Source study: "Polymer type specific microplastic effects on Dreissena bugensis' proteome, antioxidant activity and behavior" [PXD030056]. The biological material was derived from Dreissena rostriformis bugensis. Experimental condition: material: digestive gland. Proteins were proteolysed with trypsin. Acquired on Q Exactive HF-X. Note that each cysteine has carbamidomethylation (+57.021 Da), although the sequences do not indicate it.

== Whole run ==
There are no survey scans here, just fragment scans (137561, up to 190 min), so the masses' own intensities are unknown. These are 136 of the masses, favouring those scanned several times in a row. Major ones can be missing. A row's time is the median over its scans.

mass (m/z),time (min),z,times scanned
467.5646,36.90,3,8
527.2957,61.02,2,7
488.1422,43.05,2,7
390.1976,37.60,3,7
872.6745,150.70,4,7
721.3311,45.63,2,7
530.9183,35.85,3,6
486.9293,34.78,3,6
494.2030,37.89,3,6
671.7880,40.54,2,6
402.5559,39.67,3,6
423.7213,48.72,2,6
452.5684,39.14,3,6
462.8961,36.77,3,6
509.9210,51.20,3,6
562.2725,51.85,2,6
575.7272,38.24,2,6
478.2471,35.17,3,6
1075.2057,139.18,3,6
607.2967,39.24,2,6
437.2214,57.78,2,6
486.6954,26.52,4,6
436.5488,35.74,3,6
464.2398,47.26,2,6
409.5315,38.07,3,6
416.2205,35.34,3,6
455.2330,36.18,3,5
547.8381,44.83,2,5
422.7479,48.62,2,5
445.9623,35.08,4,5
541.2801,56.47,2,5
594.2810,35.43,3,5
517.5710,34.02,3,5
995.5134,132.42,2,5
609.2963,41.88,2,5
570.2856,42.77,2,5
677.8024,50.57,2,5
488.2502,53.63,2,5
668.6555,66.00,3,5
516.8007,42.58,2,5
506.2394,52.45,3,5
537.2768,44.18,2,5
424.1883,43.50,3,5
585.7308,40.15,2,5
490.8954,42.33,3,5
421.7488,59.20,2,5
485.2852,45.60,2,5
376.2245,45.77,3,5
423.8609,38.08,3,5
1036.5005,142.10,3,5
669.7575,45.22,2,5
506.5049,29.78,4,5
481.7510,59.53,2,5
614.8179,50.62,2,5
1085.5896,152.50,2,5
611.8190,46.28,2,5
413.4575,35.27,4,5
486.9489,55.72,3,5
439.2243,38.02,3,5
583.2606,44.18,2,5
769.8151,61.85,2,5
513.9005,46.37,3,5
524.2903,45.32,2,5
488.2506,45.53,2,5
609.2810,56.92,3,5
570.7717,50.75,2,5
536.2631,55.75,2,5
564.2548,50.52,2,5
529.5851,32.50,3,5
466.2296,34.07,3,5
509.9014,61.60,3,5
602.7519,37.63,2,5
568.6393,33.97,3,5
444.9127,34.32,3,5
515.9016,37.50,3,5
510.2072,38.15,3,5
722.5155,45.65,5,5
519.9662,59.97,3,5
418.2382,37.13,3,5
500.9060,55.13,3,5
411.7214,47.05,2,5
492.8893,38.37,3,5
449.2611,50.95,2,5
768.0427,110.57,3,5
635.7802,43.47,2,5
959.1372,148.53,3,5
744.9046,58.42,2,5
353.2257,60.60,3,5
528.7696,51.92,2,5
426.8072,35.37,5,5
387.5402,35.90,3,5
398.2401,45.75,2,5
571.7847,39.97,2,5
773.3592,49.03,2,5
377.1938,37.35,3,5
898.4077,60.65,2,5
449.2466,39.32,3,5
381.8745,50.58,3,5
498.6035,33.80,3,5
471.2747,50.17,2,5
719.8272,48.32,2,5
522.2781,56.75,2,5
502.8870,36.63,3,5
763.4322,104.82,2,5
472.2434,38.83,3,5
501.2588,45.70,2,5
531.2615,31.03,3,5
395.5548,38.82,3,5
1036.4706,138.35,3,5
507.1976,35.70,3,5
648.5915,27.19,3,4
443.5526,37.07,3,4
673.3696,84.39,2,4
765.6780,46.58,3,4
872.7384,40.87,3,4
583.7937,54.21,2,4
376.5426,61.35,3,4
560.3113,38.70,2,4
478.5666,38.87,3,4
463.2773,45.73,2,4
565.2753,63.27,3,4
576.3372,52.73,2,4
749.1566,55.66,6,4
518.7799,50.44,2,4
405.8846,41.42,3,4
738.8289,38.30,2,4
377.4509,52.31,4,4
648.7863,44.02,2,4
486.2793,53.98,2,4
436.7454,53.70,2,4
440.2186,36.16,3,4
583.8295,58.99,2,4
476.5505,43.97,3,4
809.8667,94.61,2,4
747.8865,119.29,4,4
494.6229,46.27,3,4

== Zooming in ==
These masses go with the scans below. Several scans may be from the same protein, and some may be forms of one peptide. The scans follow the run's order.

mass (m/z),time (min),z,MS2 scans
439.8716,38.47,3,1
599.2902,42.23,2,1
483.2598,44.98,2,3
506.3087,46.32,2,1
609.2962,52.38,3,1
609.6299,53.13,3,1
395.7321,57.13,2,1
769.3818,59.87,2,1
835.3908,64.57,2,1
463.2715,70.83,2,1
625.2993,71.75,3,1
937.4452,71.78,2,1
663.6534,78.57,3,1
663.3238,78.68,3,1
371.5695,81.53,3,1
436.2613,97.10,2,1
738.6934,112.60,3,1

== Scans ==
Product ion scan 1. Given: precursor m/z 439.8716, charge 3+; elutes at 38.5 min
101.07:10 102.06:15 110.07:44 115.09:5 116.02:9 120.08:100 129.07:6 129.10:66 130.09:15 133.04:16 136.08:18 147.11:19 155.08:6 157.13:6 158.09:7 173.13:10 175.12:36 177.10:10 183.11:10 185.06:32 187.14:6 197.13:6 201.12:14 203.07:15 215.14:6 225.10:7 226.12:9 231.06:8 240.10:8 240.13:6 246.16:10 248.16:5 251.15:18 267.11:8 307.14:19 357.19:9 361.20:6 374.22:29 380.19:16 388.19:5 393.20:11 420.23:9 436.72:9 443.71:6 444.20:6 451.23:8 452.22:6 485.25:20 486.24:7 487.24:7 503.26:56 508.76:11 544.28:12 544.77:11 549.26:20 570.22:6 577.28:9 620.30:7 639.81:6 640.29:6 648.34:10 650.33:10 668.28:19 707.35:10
Best candidate: LHEACGFEQAR (firm, 99%)
From: Cytochrome P450 (DPMN_097583, A0A9D4LC01, Dreissena polymorpha)
Peak annotations:
y1 +R 175.12
y2 +A 246.16
y3 +Q 374.22
y4 +E 503.26
y5 +F 650.33
y6 +G 707.35
b2 +LH 251.15
b3 +E 380.19
b4 +A 451.23
b4^2 226.12
b6 +CG 668.28
y1-NH3 158.09
y3-NH3 357.19
y4-H2O 485.25
int(HE) 267.11
Q immonium 101.07
E immonium 102.06
H immonium 110.07
F immonium 120.08
C(cam) immonium 133.04

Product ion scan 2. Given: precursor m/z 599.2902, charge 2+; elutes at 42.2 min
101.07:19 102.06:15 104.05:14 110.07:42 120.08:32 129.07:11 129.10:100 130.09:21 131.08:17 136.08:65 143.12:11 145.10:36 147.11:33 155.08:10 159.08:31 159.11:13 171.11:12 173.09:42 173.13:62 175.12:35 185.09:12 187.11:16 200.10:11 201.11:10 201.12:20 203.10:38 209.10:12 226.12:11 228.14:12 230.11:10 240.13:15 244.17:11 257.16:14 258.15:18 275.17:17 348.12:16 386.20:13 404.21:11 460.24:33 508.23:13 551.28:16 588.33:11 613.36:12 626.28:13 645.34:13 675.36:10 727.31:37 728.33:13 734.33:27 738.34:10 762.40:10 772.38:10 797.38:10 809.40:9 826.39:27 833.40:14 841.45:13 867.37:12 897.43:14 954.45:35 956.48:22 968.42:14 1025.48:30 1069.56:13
Best candidate: TAAGAVTQCYR (firm, 99%)
From: 60S ribosomal protein L18a (DPMN_117837, A0A9D4GGG1, Dreissena polymorpha)
Peak annotations:
y1 +R 175.12
y4 +QCY 626.28
y5 +T 727.31
y6 +V 826.39
y7 +A 897.43
y8 +G 954.45
y9 +A 1025.48
b2 +TA 173.09
b2-H2O 155.08
b3-H2O 226.12
a2 145.10
int(AAG) 200.10
int(GAV) 228.14
Q immonium 101.07
Y immonium 136.08

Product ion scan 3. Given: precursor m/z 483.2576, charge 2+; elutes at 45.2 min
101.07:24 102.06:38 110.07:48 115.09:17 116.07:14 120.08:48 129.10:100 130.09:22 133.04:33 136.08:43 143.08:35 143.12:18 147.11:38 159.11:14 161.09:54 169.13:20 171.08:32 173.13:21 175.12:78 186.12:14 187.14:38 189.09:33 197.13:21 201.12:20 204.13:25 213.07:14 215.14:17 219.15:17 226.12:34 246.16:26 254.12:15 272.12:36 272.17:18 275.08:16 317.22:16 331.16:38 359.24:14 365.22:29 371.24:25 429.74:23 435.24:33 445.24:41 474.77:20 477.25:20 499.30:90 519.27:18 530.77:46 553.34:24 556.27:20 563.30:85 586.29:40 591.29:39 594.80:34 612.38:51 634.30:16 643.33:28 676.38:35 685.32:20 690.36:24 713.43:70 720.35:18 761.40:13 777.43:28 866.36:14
Best candidate: TSTIQIM(+15.99)R (firm, 99%)
From: 60S ribosomal protein L18a (DPMN_117837, A0A9D4GGG1, Dreissena polymorpha)
Peak annotations:
y1 +R 175.12
y3 +IM(+15.99) 435.24
y4 +Q 563.30
y5 +I 676.38
y6 +T 777.43
b2 +TS 189.09
y3-CH4SO 371.24
y4-CH4SO 499.30
y5-CH4SO 612.38
y6-CH4SO 713.43
b2-H2O 171.08
b3-H2O 272.12
a2 161.09
Q immonium 101.07
Likely interfering peptide: KSDPQEAVNCLGK, charge 3, m/z 482.57; its peaks: y1 147.11, y2 204.13, y3 317.22, b3 331.16, y4 477.25, b5 556.27, y5 591.29, b6 685.32, y6 690.36, y7 761.40

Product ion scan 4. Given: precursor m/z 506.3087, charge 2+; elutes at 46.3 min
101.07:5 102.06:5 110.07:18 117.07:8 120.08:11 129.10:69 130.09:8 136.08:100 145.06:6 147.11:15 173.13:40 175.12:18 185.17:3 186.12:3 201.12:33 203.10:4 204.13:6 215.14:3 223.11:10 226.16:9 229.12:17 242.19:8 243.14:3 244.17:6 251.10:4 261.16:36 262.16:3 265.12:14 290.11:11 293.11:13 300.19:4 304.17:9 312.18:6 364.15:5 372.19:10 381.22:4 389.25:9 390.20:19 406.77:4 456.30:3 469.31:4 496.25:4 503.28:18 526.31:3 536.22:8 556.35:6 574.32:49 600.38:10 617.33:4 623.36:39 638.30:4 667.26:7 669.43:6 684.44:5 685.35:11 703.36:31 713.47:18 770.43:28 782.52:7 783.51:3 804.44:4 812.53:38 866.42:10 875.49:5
Best candidate: IKFPLTHR (firm, 99%)
From: 60S ribosomal protein L18a (DPMN_117837, A0A9D4GGG1, Dreissena polymorpha)
Peak annotations:
y1 +R 175.12
y4 +LTH 526.31
y5 +P 623.36
y6 +F 770.43
b2 +IK 242.19
b3 +F 389.25
H immonium 110.07
F immonium 120.08

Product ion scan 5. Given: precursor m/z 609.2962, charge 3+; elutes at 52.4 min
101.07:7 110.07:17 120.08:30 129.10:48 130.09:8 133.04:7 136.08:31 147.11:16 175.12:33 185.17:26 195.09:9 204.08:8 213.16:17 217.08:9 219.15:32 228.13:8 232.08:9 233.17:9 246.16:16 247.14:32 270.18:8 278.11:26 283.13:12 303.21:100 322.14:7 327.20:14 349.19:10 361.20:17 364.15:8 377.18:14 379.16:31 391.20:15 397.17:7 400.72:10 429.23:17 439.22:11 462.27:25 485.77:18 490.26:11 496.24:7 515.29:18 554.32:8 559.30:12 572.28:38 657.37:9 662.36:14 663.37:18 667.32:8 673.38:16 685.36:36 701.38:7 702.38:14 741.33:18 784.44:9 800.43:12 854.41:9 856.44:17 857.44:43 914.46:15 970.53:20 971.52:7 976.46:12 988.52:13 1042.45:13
Best candidate: RTQGEIVSCQEVYEK (good, 90%)
From: 60S ribosomal protein L18a (DPMN_117837, A0A9D4GGG1, Dreissena polymorpha)
Peak annotations:
y1 +K 147.11
y3 +YE 439.22
y8 1042.45
b5 572.28
b6 +I 685.36
b7 +V 784.44
y1-H2O 129.10
y1-NH3 130.09
a6 657.37
Q immonium 101.07
C(cam) immonium 133.04
Y immonium 136.08
Likely interfering peptide: VFIGHFPDKR, charge 2, m/z 608.34; its peaks: y1 175.12, b2 247.14, y2 303.21, y4 515.29, y5 662.36, b6 701.38, y7 856.44

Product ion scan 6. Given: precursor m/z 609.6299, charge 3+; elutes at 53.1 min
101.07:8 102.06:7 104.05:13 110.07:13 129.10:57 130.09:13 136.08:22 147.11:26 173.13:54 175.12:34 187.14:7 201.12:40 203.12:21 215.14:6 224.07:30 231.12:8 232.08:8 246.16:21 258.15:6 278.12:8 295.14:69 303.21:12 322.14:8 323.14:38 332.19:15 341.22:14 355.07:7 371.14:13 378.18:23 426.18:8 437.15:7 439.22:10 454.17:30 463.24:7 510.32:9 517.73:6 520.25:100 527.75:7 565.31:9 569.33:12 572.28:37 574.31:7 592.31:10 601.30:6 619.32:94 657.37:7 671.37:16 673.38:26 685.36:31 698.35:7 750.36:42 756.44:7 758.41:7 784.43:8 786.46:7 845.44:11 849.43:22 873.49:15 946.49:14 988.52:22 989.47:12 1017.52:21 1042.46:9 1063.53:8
Best candidate: RTQGEIVSCQEVYEK picked at isotope +1 (fair, 80%) / something else (speculative, 20%)
From: 60S ribosomal protein L18a (DPMN_117837, A0A9D4GGG1, Dreissena polymorpha), if the peptide is right
Peak annotations:
y1 +K 147.11
y3 +YE 439.22
y8 1042.46
b5 572.28
b6 +I 685.36
b7 +V 784.43
y1-H2O 129.10
y1-NH3 130.09
y2-H2O 258.15
a6 657.37
a7 756.44
Q immonium 101.07
E immonium 102.06
Y immonium 136.08

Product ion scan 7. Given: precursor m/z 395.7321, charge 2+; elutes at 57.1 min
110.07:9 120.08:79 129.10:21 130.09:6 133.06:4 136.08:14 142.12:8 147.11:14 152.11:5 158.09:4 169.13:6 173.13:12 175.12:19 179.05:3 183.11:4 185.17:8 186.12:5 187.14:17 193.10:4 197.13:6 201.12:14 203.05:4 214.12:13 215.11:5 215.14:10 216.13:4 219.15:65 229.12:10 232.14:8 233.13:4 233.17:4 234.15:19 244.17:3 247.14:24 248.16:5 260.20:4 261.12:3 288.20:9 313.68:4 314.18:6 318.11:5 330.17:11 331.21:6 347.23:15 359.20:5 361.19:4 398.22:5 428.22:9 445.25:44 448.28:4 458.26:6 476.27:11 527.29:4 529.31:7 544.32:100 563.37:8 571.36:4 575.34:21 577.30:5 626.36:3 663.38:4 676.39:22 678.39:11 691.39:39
Best candidate: VFVNVGR (good, 95%)
From: C1q domain-containing protein (DPMN_182111, A0A9D4DGI5, Dreissena polymorpha)
Peak annotations:
y1 +R 175.12
y2 +G 232.14
y3 +V 331.21
y4 +N 445.25
y5 +V 544.32
y6 +F 691.39
b2 +VF 247.14
y1-NH3 158.09
y2-NH3 215.11
y3-NH3 314.18
y4-NH3 428.22
y5-NH3 527.29
a2 219.15
int(VN-CO) 186.12
int(VN) 214.12
int(FVN) 361.19
F immonium 120.08

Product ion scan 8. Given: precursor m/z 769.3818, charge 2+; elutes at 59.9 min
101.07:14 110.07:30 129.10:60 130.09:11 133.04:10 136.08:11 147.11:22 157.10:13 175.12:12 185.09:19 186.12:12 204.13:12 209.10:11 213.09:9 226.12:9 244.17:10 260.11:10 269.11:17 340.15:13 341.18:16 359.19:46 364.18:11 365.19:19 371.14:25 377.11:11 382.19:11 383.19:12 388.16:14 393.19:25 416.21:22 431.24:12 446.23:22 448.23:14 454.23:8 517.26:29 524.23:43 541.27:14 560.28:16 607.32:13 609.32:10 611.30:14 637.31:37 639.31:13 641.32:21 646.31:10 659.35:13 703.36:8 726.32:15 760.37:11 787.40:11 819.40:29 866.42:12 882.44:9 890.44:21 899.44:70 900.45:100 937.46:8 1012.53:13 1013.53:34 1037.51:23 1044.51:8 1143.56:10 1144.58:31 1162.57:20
Best candidate: QMQIFAPDKCTAK (firm, 99%)
From: 60S ribosomal protein L18a (DPMN_117837, A0A9D4GGG1, Dreissena polymorpha)
Peak annotations:
y1 +K 147.11
y5 607.32
y7 +PD 819.40
y8 +A 890.44
y9 +F 1037.51
b2 +QM 260.11
b3 +Q 388.16
y1-H2O 129.10
y1-NH3 130.09
b3-NH3 371.14
a1 101.07
precursor-H2O^2 760.37
C(cam) immonium 133.04

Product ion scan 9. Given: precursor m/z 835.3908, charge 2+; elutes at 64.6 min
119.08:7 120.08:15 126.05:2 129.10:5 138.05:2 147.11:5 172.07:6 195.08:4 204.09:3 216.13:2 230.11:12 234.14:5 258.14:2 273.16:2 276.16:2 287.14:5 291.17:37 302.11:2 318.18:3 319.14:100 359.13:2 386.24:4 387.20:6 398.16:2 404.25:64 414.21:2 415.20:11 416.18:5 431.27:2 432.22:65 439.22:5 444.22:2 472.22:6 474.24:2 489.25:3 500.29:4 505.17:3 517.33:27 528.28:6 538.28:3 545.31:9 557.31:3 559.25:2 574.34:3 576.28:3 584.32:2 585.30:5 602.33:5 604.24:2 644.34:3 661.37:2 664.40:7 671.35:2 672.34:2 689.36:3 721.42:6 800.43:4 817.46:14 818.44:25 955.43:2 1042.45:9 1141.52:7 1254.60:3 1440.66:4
Against scan 5, this peptide measures about 156.10 Da lighter. The peaks in common include scan 5's y1, y3 and y8. Shifted by that mass: scan 5's b5 to 416.18 (b4 here).
Best candidate: TQGEIVSCQEVYEK (good, 90%)
From: 60S ribosomal protein L18a (DPMN_117837, A0A9D4GGG1, Dreissena polymorpha)
Peak annotations:
y1 +K 147.11
y2 +E 276.16
y3 +Y 439.22
y4 +V 538.28
y7 +CQE 955.43
y8 +S 1042.45
y9 +V 1141.52
y10 +I 1254.60
y12 +GE 1440.66
b2 +TQ 230.11
b3 +G 287.14
b4 +E 416.18
y1-H2O 129.10
y2-H2O 258.14
b4-H2O 398.16

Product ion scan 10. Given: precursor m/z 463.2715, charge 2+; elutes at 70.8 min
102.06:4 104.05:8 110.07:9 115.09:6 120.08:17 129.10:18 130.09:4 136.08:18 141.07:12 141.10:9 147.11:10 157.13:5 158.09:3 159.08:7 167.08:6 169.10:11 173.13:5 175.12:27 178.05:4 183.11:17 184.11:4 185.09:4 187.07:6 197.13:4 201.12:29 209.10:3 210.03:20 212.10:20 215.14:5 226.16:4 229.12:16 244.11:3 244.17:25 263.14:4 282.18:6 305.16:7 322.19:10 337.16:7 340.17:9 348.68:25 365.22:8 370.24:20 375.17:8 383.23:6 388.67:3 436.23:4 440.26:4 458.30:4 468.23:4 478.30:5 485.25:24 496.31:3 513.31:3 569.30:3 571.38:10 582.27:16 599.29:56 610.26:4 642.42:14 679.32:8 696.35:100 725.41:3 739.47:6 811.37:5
Best candidate: ADPALTLPK (good, 90%)
From: Cytochrome P450 (DPMN_097583, A0A9D4LC01, Dreissena polymorpha)
Peak annotations:
y1 +K 147.11
y2 +P 244.17
y4 +TL 458.30
y5 +L 571.38
y6 +A 642.42
y7 +P 739.47
y7^2 370.24
b2 +AD 187.07
y1-H2O 129.10
y1-NH3 130.09
y2-H2O 226.16
a2 159.08

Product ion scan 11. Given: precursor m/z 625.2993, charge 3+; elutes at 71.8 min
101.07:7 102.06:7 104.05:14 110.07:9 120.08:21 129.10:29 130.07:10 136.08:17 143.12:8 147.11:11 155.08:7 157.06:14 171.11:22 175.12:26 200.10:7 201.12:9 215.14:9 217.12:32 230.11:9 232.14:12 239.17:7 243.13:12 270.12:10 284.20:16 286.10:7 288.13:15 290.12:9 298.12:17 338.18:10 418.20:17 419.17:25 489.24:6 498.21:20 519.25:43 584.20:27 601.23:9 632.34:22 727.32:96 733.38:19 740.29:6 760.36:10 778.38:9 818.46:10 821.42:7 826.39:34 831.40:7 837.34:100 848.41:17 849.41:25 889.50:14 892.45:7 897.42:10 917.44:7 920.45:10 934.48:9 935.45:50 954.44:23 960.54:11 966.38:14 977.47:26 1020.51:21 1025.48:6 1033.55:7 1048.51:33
Compared with scan 2, this peptide measures about 676.31 Da heavier. Recurring here: scan 2's y1, y5, y6, y7, y8 and y9. Shifted by that mass: scan 2's b2 to 849.41 (b7 here).
Best candidate: EYRDLTAAGAVTQCYR (firm, 99%)
From: 60S ribosomal protein L18a (DPMN_117837, A0A9D4GGG1, Dreissena polymorpha)
Peak annotations:
y1 +R 175.12
y2 +Y 338.18
y3 +C 498.21
y5 +TQ 727.32
y6 +V 826.39
y7 +A 897.42
y8 +G 954.44
y9 +A 1025.48
b6 778.38
b7 +A 849.41
b8 +A 920.45
b9 +G 977.47
b9^2 489.24
b10 +A 1048.51
b6-H2O 760.36
b7-H2O 831.40
a1 102.06
a7 821.42
a8 892.45
a10 1020.51
int(AAG) 200.10
Q immonium 101.07
Y immonium 136.08

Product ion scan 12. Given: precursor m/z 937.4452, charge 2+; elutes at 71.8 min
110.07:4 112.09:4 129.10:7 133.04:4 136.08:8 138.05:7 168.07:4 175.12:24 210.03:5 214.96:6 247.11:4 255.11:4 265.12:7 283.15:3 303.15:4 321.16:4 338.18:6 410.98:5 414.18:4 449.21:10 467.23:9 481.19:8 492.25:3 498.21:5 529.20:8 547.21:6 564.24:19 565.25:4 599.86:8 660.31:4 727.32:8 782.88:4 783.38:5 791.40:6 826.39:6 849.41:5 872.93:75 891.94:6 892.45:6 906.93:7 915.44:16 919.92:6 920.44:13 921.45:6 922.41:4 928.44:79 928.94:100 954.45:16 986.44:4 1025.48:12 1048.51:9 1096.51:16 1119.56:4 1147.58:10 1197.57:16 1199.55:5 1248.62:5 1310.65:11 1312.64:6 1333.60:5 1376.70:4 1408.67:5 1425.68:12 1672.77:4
Same neutral mass as scan 11, at another charge and at about the same time. The peaks in common include that scan's b10, y1, y2, y3, y5, y6, y8 and y9.
Best candidate: EYRDLTAAGAVTQCYR (firm, 99%)
From: 60S ribosomal protein L18a (DPMN_117837, A0A9D4GGG1, Dreissena polymorpha)
Peak annotations:
y1 +R 175.12
y2 +Y 338.18
y3 +C 498.21
y5 +TQ 727.32
y6 +V 826.39
y8 +GA 954.45
y9 +A 1025.48
y10 +A 1096.51
y11 +T 1197.57
y12 +L 1310.65
y13 +D 1425.68
y14^2 +R 791.40
y15^2 +Y 872.93
b3 +EYR 449.21
b4 +D 564.24
b7 +LTA 849.41
b10 +AGA 1048.51
b11 +V 1147.58
b12 +T 1248.62
b13 +Q 1376.70
y2-NH3 321.16
y3-NH3 481.19
y13-NH3 1408.67
y14-NH3^2 782.88
b4-NH3 547.21
a2 265.12
precursor-H2O^2 928.44
precursor-NH3^2 928.94
R-NH3 immonium 112.09
C(cam) immonium 133.04
Y immonium 136.08
y14-NH3^2 isotope 783.38

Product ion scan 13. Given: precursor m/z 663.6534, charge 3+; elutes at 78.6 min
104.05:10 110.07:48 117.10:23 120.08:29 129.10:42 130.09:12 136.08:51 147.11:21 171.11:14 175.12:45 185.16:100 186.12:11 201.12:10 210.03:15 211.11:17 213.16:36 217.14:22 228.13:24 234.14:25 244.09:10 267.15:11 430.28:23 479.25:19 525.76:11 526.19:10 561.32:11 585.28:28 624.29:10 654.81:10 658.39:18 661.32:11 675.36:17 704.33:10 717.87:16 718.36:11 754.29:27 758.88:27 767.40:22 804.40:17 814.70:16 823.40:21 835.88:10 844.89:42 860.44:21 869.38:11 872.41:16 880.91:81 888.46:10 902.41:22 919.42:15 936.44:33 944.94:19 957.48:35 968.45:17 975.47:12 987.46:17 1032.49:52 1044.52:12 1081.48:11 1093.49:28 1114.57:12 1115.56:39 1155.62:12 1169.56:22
Best candidate: VQDELRQEADENMAALR picked at isotope +1 (firm, 99%)
From: Cytochrome P450 (DPMN_097583, A0A9D4LC01, Dreissena polymorpha)
Peak annotations:
y1 +R 175.12
y4 +AAL 430.28
y5 +M 561.32
y6 +N 675.36
y7 +E 804.40
y8 +D 919.42
y13^2 758.88
y14^2 +E 823.40
y15^2 +D 880.91
y16^2 +Q 944.94
b2 +VQ 228.13
y15-NH3^2 872.41
y16-NH3^2 936.44
b2-NH3 211.11
M immonium 104.05

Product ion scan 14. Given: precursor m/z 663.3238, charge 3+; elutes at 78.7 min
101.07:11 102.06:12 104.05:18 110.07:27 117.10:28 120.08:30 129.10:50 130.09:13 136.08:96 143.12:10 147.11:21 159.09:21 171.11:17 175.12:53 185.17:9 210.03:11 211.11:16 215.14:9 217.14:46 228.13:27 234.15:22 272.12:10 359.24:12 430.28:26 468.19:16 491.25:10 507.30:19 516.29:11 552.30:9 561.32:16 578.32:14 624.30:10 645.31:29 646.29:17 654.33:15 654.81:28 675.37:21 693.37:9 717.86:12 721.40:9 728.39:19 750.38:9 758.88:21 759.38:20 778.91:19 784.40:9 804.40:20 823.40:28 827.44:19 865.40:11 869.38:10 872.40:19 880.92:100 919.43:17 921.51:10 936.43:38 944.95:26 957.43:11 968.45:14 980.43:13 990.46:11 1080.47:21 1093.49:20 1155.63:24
Best candidate: VQDELRQEADENMAALR (firm, 99%)
From: Cytochrome P450 (DPMN_097583, A0A9D4LC01, Dreissena polymorpha)
Peak annotations:
y1 +R 175.12
y3 +AL 359.24
y4 +A 430.28
y5 +M 561.32
y6 +N 675.37
y7 +E 804.40
y8 +D 919.43
y9 +A 990.46
y11^2 +QE 624.30
y13^2 +LR 758.88
y14^2 +E 823.40
y15^2 +D 880.92
y16^2 +Q 944.95
b2 +VQ 228.13
y13-NH3^2 750.38
y15-NH3^2 872.40
y16-NH3^2 936.43
b2-NH3 211.11
Q immonium 101.07
E immonium 102.06
M immonium 104.05

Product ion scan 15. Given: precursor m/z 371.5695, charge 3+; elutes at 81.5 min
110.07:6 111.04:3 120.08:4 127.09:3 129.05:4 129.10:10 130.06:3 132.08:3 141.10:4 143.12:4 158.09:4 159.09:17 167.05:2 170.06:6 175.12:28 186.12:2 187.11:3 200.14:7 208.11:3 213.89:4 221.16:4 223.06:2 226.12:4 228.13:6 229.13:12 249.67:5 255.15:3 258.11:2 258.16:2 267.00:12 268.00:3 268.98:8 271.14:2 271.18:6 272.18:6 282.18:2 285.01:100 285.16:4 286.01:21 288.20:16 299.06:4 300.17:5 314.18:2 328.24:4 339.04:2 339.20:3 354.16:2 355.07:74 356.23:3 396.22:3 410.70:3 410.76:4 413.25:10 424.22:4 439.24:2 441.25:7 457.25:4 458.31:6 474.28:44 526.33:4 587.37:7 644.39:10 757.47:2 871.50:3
Best candidate: IKNIGIWLR (firm, 99%)
From: 60S ribosomal protein L18a (DPMN_117837, A0A9D4GGG1, Dreissena polymorpha)
Peak annotations:
y1 +R 175.12
y2 +L 288.20
y3 +W 474.28
y4 +I 587.37
y5 +G 644.39
y6 +I 757.47
b3 +IKN 356.23
b5 +IG 526.33
b7^2 +IW 413.25
y1-NH3 158.09
y2-NH3 271.18
y3-NH3 457.25
y3-NH3^2 229.13
y5-NH3^2 314.18
b3-NH3 339.20
a3 328.24
int(NIG) 285.16
W immonium 159.09

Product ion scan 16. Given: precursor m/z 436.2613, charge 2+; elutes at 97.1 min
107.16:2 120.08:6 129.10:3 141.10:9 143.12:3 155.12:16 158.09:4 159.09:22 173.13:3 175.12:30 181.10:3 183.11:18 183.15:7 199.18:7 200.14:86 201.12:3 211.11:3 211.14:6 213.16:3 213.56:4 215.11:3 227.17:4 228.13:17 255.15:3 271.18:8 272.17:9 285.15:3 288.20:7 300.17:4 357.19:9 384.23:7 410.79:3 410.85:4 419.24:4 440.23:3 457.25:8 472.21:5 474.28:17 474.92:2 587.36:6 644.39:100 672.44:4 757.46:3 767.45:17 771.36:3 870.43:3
Relative to scan 15, this peptide measures about 241.18 Da lighter. The peaks in common include scan 15's y1, y2, y3, y4 and y5. Moved by the same mass: scan 15's b5 to 285.15 (b3 here).
Best candidate: NIGIWLR (firm, 99%)
From: 60S ribosomal protein L18a (DPMN_117837, A0A9D4GGG1, Dreissena polymorpha)
Peak annotations:
y1 +R 175.12
y2 +L 288.20
y3 +W 474.28
y4 +I 587.36
y5 +G 644.39
b2 +NI 228.13
b3 +G 285.15
y1-NH3 158.09
y2-NH3 271.18
y3-NH3 457.25
b2-NH3 211.11
a2 200.14
int(IW-CO) 272.17
int(IW) 300.17
int(GIW) 357.19
W immonium 159.09

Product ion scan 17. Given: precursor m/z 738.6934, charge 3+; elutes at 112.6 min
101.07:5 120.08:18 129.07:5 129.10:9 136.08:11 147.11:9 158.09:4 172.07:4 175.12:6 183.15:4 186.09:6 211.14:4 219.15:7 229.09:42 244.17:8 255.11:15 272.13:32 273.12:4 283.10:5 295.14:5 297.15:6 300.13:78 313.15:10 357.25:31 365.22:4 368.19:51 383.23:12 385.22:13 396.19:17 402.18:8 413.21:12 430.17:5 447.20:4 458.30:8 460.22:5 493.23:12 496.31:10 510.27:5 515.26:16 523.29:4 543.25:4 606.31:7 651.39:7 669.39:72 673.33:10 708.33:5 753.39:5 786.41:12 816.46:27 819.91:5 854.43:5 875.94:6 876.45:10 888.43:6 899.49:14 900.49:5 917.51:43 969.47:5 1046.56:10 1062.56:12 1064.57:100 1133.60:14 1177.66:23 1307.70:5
Best candidate: GAGDYLENSPLKDTFLGSSSR (firm, 99%)
From: Cytochrome P450 (DPMN_097583, A0A9D4LC01, Dreissena polymorpha)
Peak annotations:
y1 +R 175.12
y5 493.23
y6 +L 606.31
y7 +F 753.39
y8 +T 854.43
y9 +D 969.47
y12 +PLK 1307.70
y16^2 875.94
b2 +GA 129.07
b3 +G 186.09
y7-H2O^2 368.19
b4-H2O 283.10
a2 101.07
a3 158.09
F immonium 120.08
Y immonium 136.08
y16^2 isotope 876.45
Likely interfering peptide: GGNAIFTFPNTPIK, charge 2, m/z 738.90; its peaks: y1 147.11, b3 229.09, b4 300.13, y3 357.25, b5 413.21, y4 458.30, y6 669.39, y7 816.46, y8 917.51, y9 1064.57, y10 1177.66

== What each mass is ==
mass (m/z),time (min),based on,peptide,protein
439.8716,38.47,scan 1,LHEACGFEQAR,Cytochrome P450 (A0A9D4LC01)
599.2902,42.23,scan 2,TAAGAVTQCYR,60S ribosomal protein L18a (A0A9D4GGG1)
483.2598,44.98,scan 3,TSTIQIM(+15.99)R,60S ribosomal protein L18a (A0A9D4GGG1)
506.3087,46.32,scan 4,IKFPLTHR,60S ribosomal protein L18a (A0A9D4GGG1)
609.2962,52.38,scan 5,RTQGEIVSCQEVYEK,60S ribosomal protein L18a (A0A9D4GGG1)
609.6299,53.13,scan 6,RTQGEIVSCQEVYEK picked at isotope +1 (uncertain),"60S ribosomal protein L18a (A0A9D4GGG1), if the peptide is right"
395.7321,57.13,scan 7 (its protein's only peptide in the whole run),VFVNVGR,C1q domain-containing protein (A0A9D4DGI5) (rests on one peptide)
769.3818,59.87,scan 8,QMQIFAPDKCTAK,60S ribosomal protein L18a (A0A9D4GGG1)
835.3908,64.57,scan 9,TQGEIVSCQEVYEK,60S ribosomal protein L18a (A0A9D4GGG1)
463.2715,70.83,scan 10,ADPALTLPK,Cytochrome P450 (A0A9D4LC01)
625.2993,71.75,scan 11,EYRDLTAAGAVTQCYR,60S ribosomal protein L18a (A0A9D4GGG1)
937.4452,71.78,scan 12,EYRDLTAAGAVTQCYR,60S ribosomal protein L18a (A0A9D4GGG1)
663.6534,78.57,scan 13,VQDELRQEADENMAALR picked at isotope +1,Cytochrome P450 (A0A9D4LC01)
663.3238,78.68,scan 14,VQDELRQEADENMAALR,Cytochrome P450 (A0A9D4LC01)
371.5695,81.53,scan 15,IKNIGIWLR,60S ribosomal protein L18a (A0A9D4GGG1)
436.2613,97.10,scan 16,NIGIWLR,60S ribosomal protein L18a (A0A9D4GGG1)
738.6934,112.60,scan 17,GAGDYLENSPLKDTFLGSSSR,Cytochrome P450 (A0A9D4LC01)

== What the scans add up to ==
- Scans 1, 10, 13, 14 and 17: 4 peptides of Cytochrome P450 (DPMN_097583, A0A9D4LC01, Dreissena polymorpha). These scans cover residues 90-110, 246-256 and 287-312 of its 454 residues.
- Scans 2, 3, 4, 5, 8, 9, 11, 12, 15 and 16: 9 peptides of 60S ribosomal protein L18a (DPMN_117837, A0A9D4GGG1, Dreissena polymorpha). These scans cover residues 29-41, 56-70, 75-83, 96-111, 121-128 and 150-157 of its 176 residues. Scan 6 may belong here too.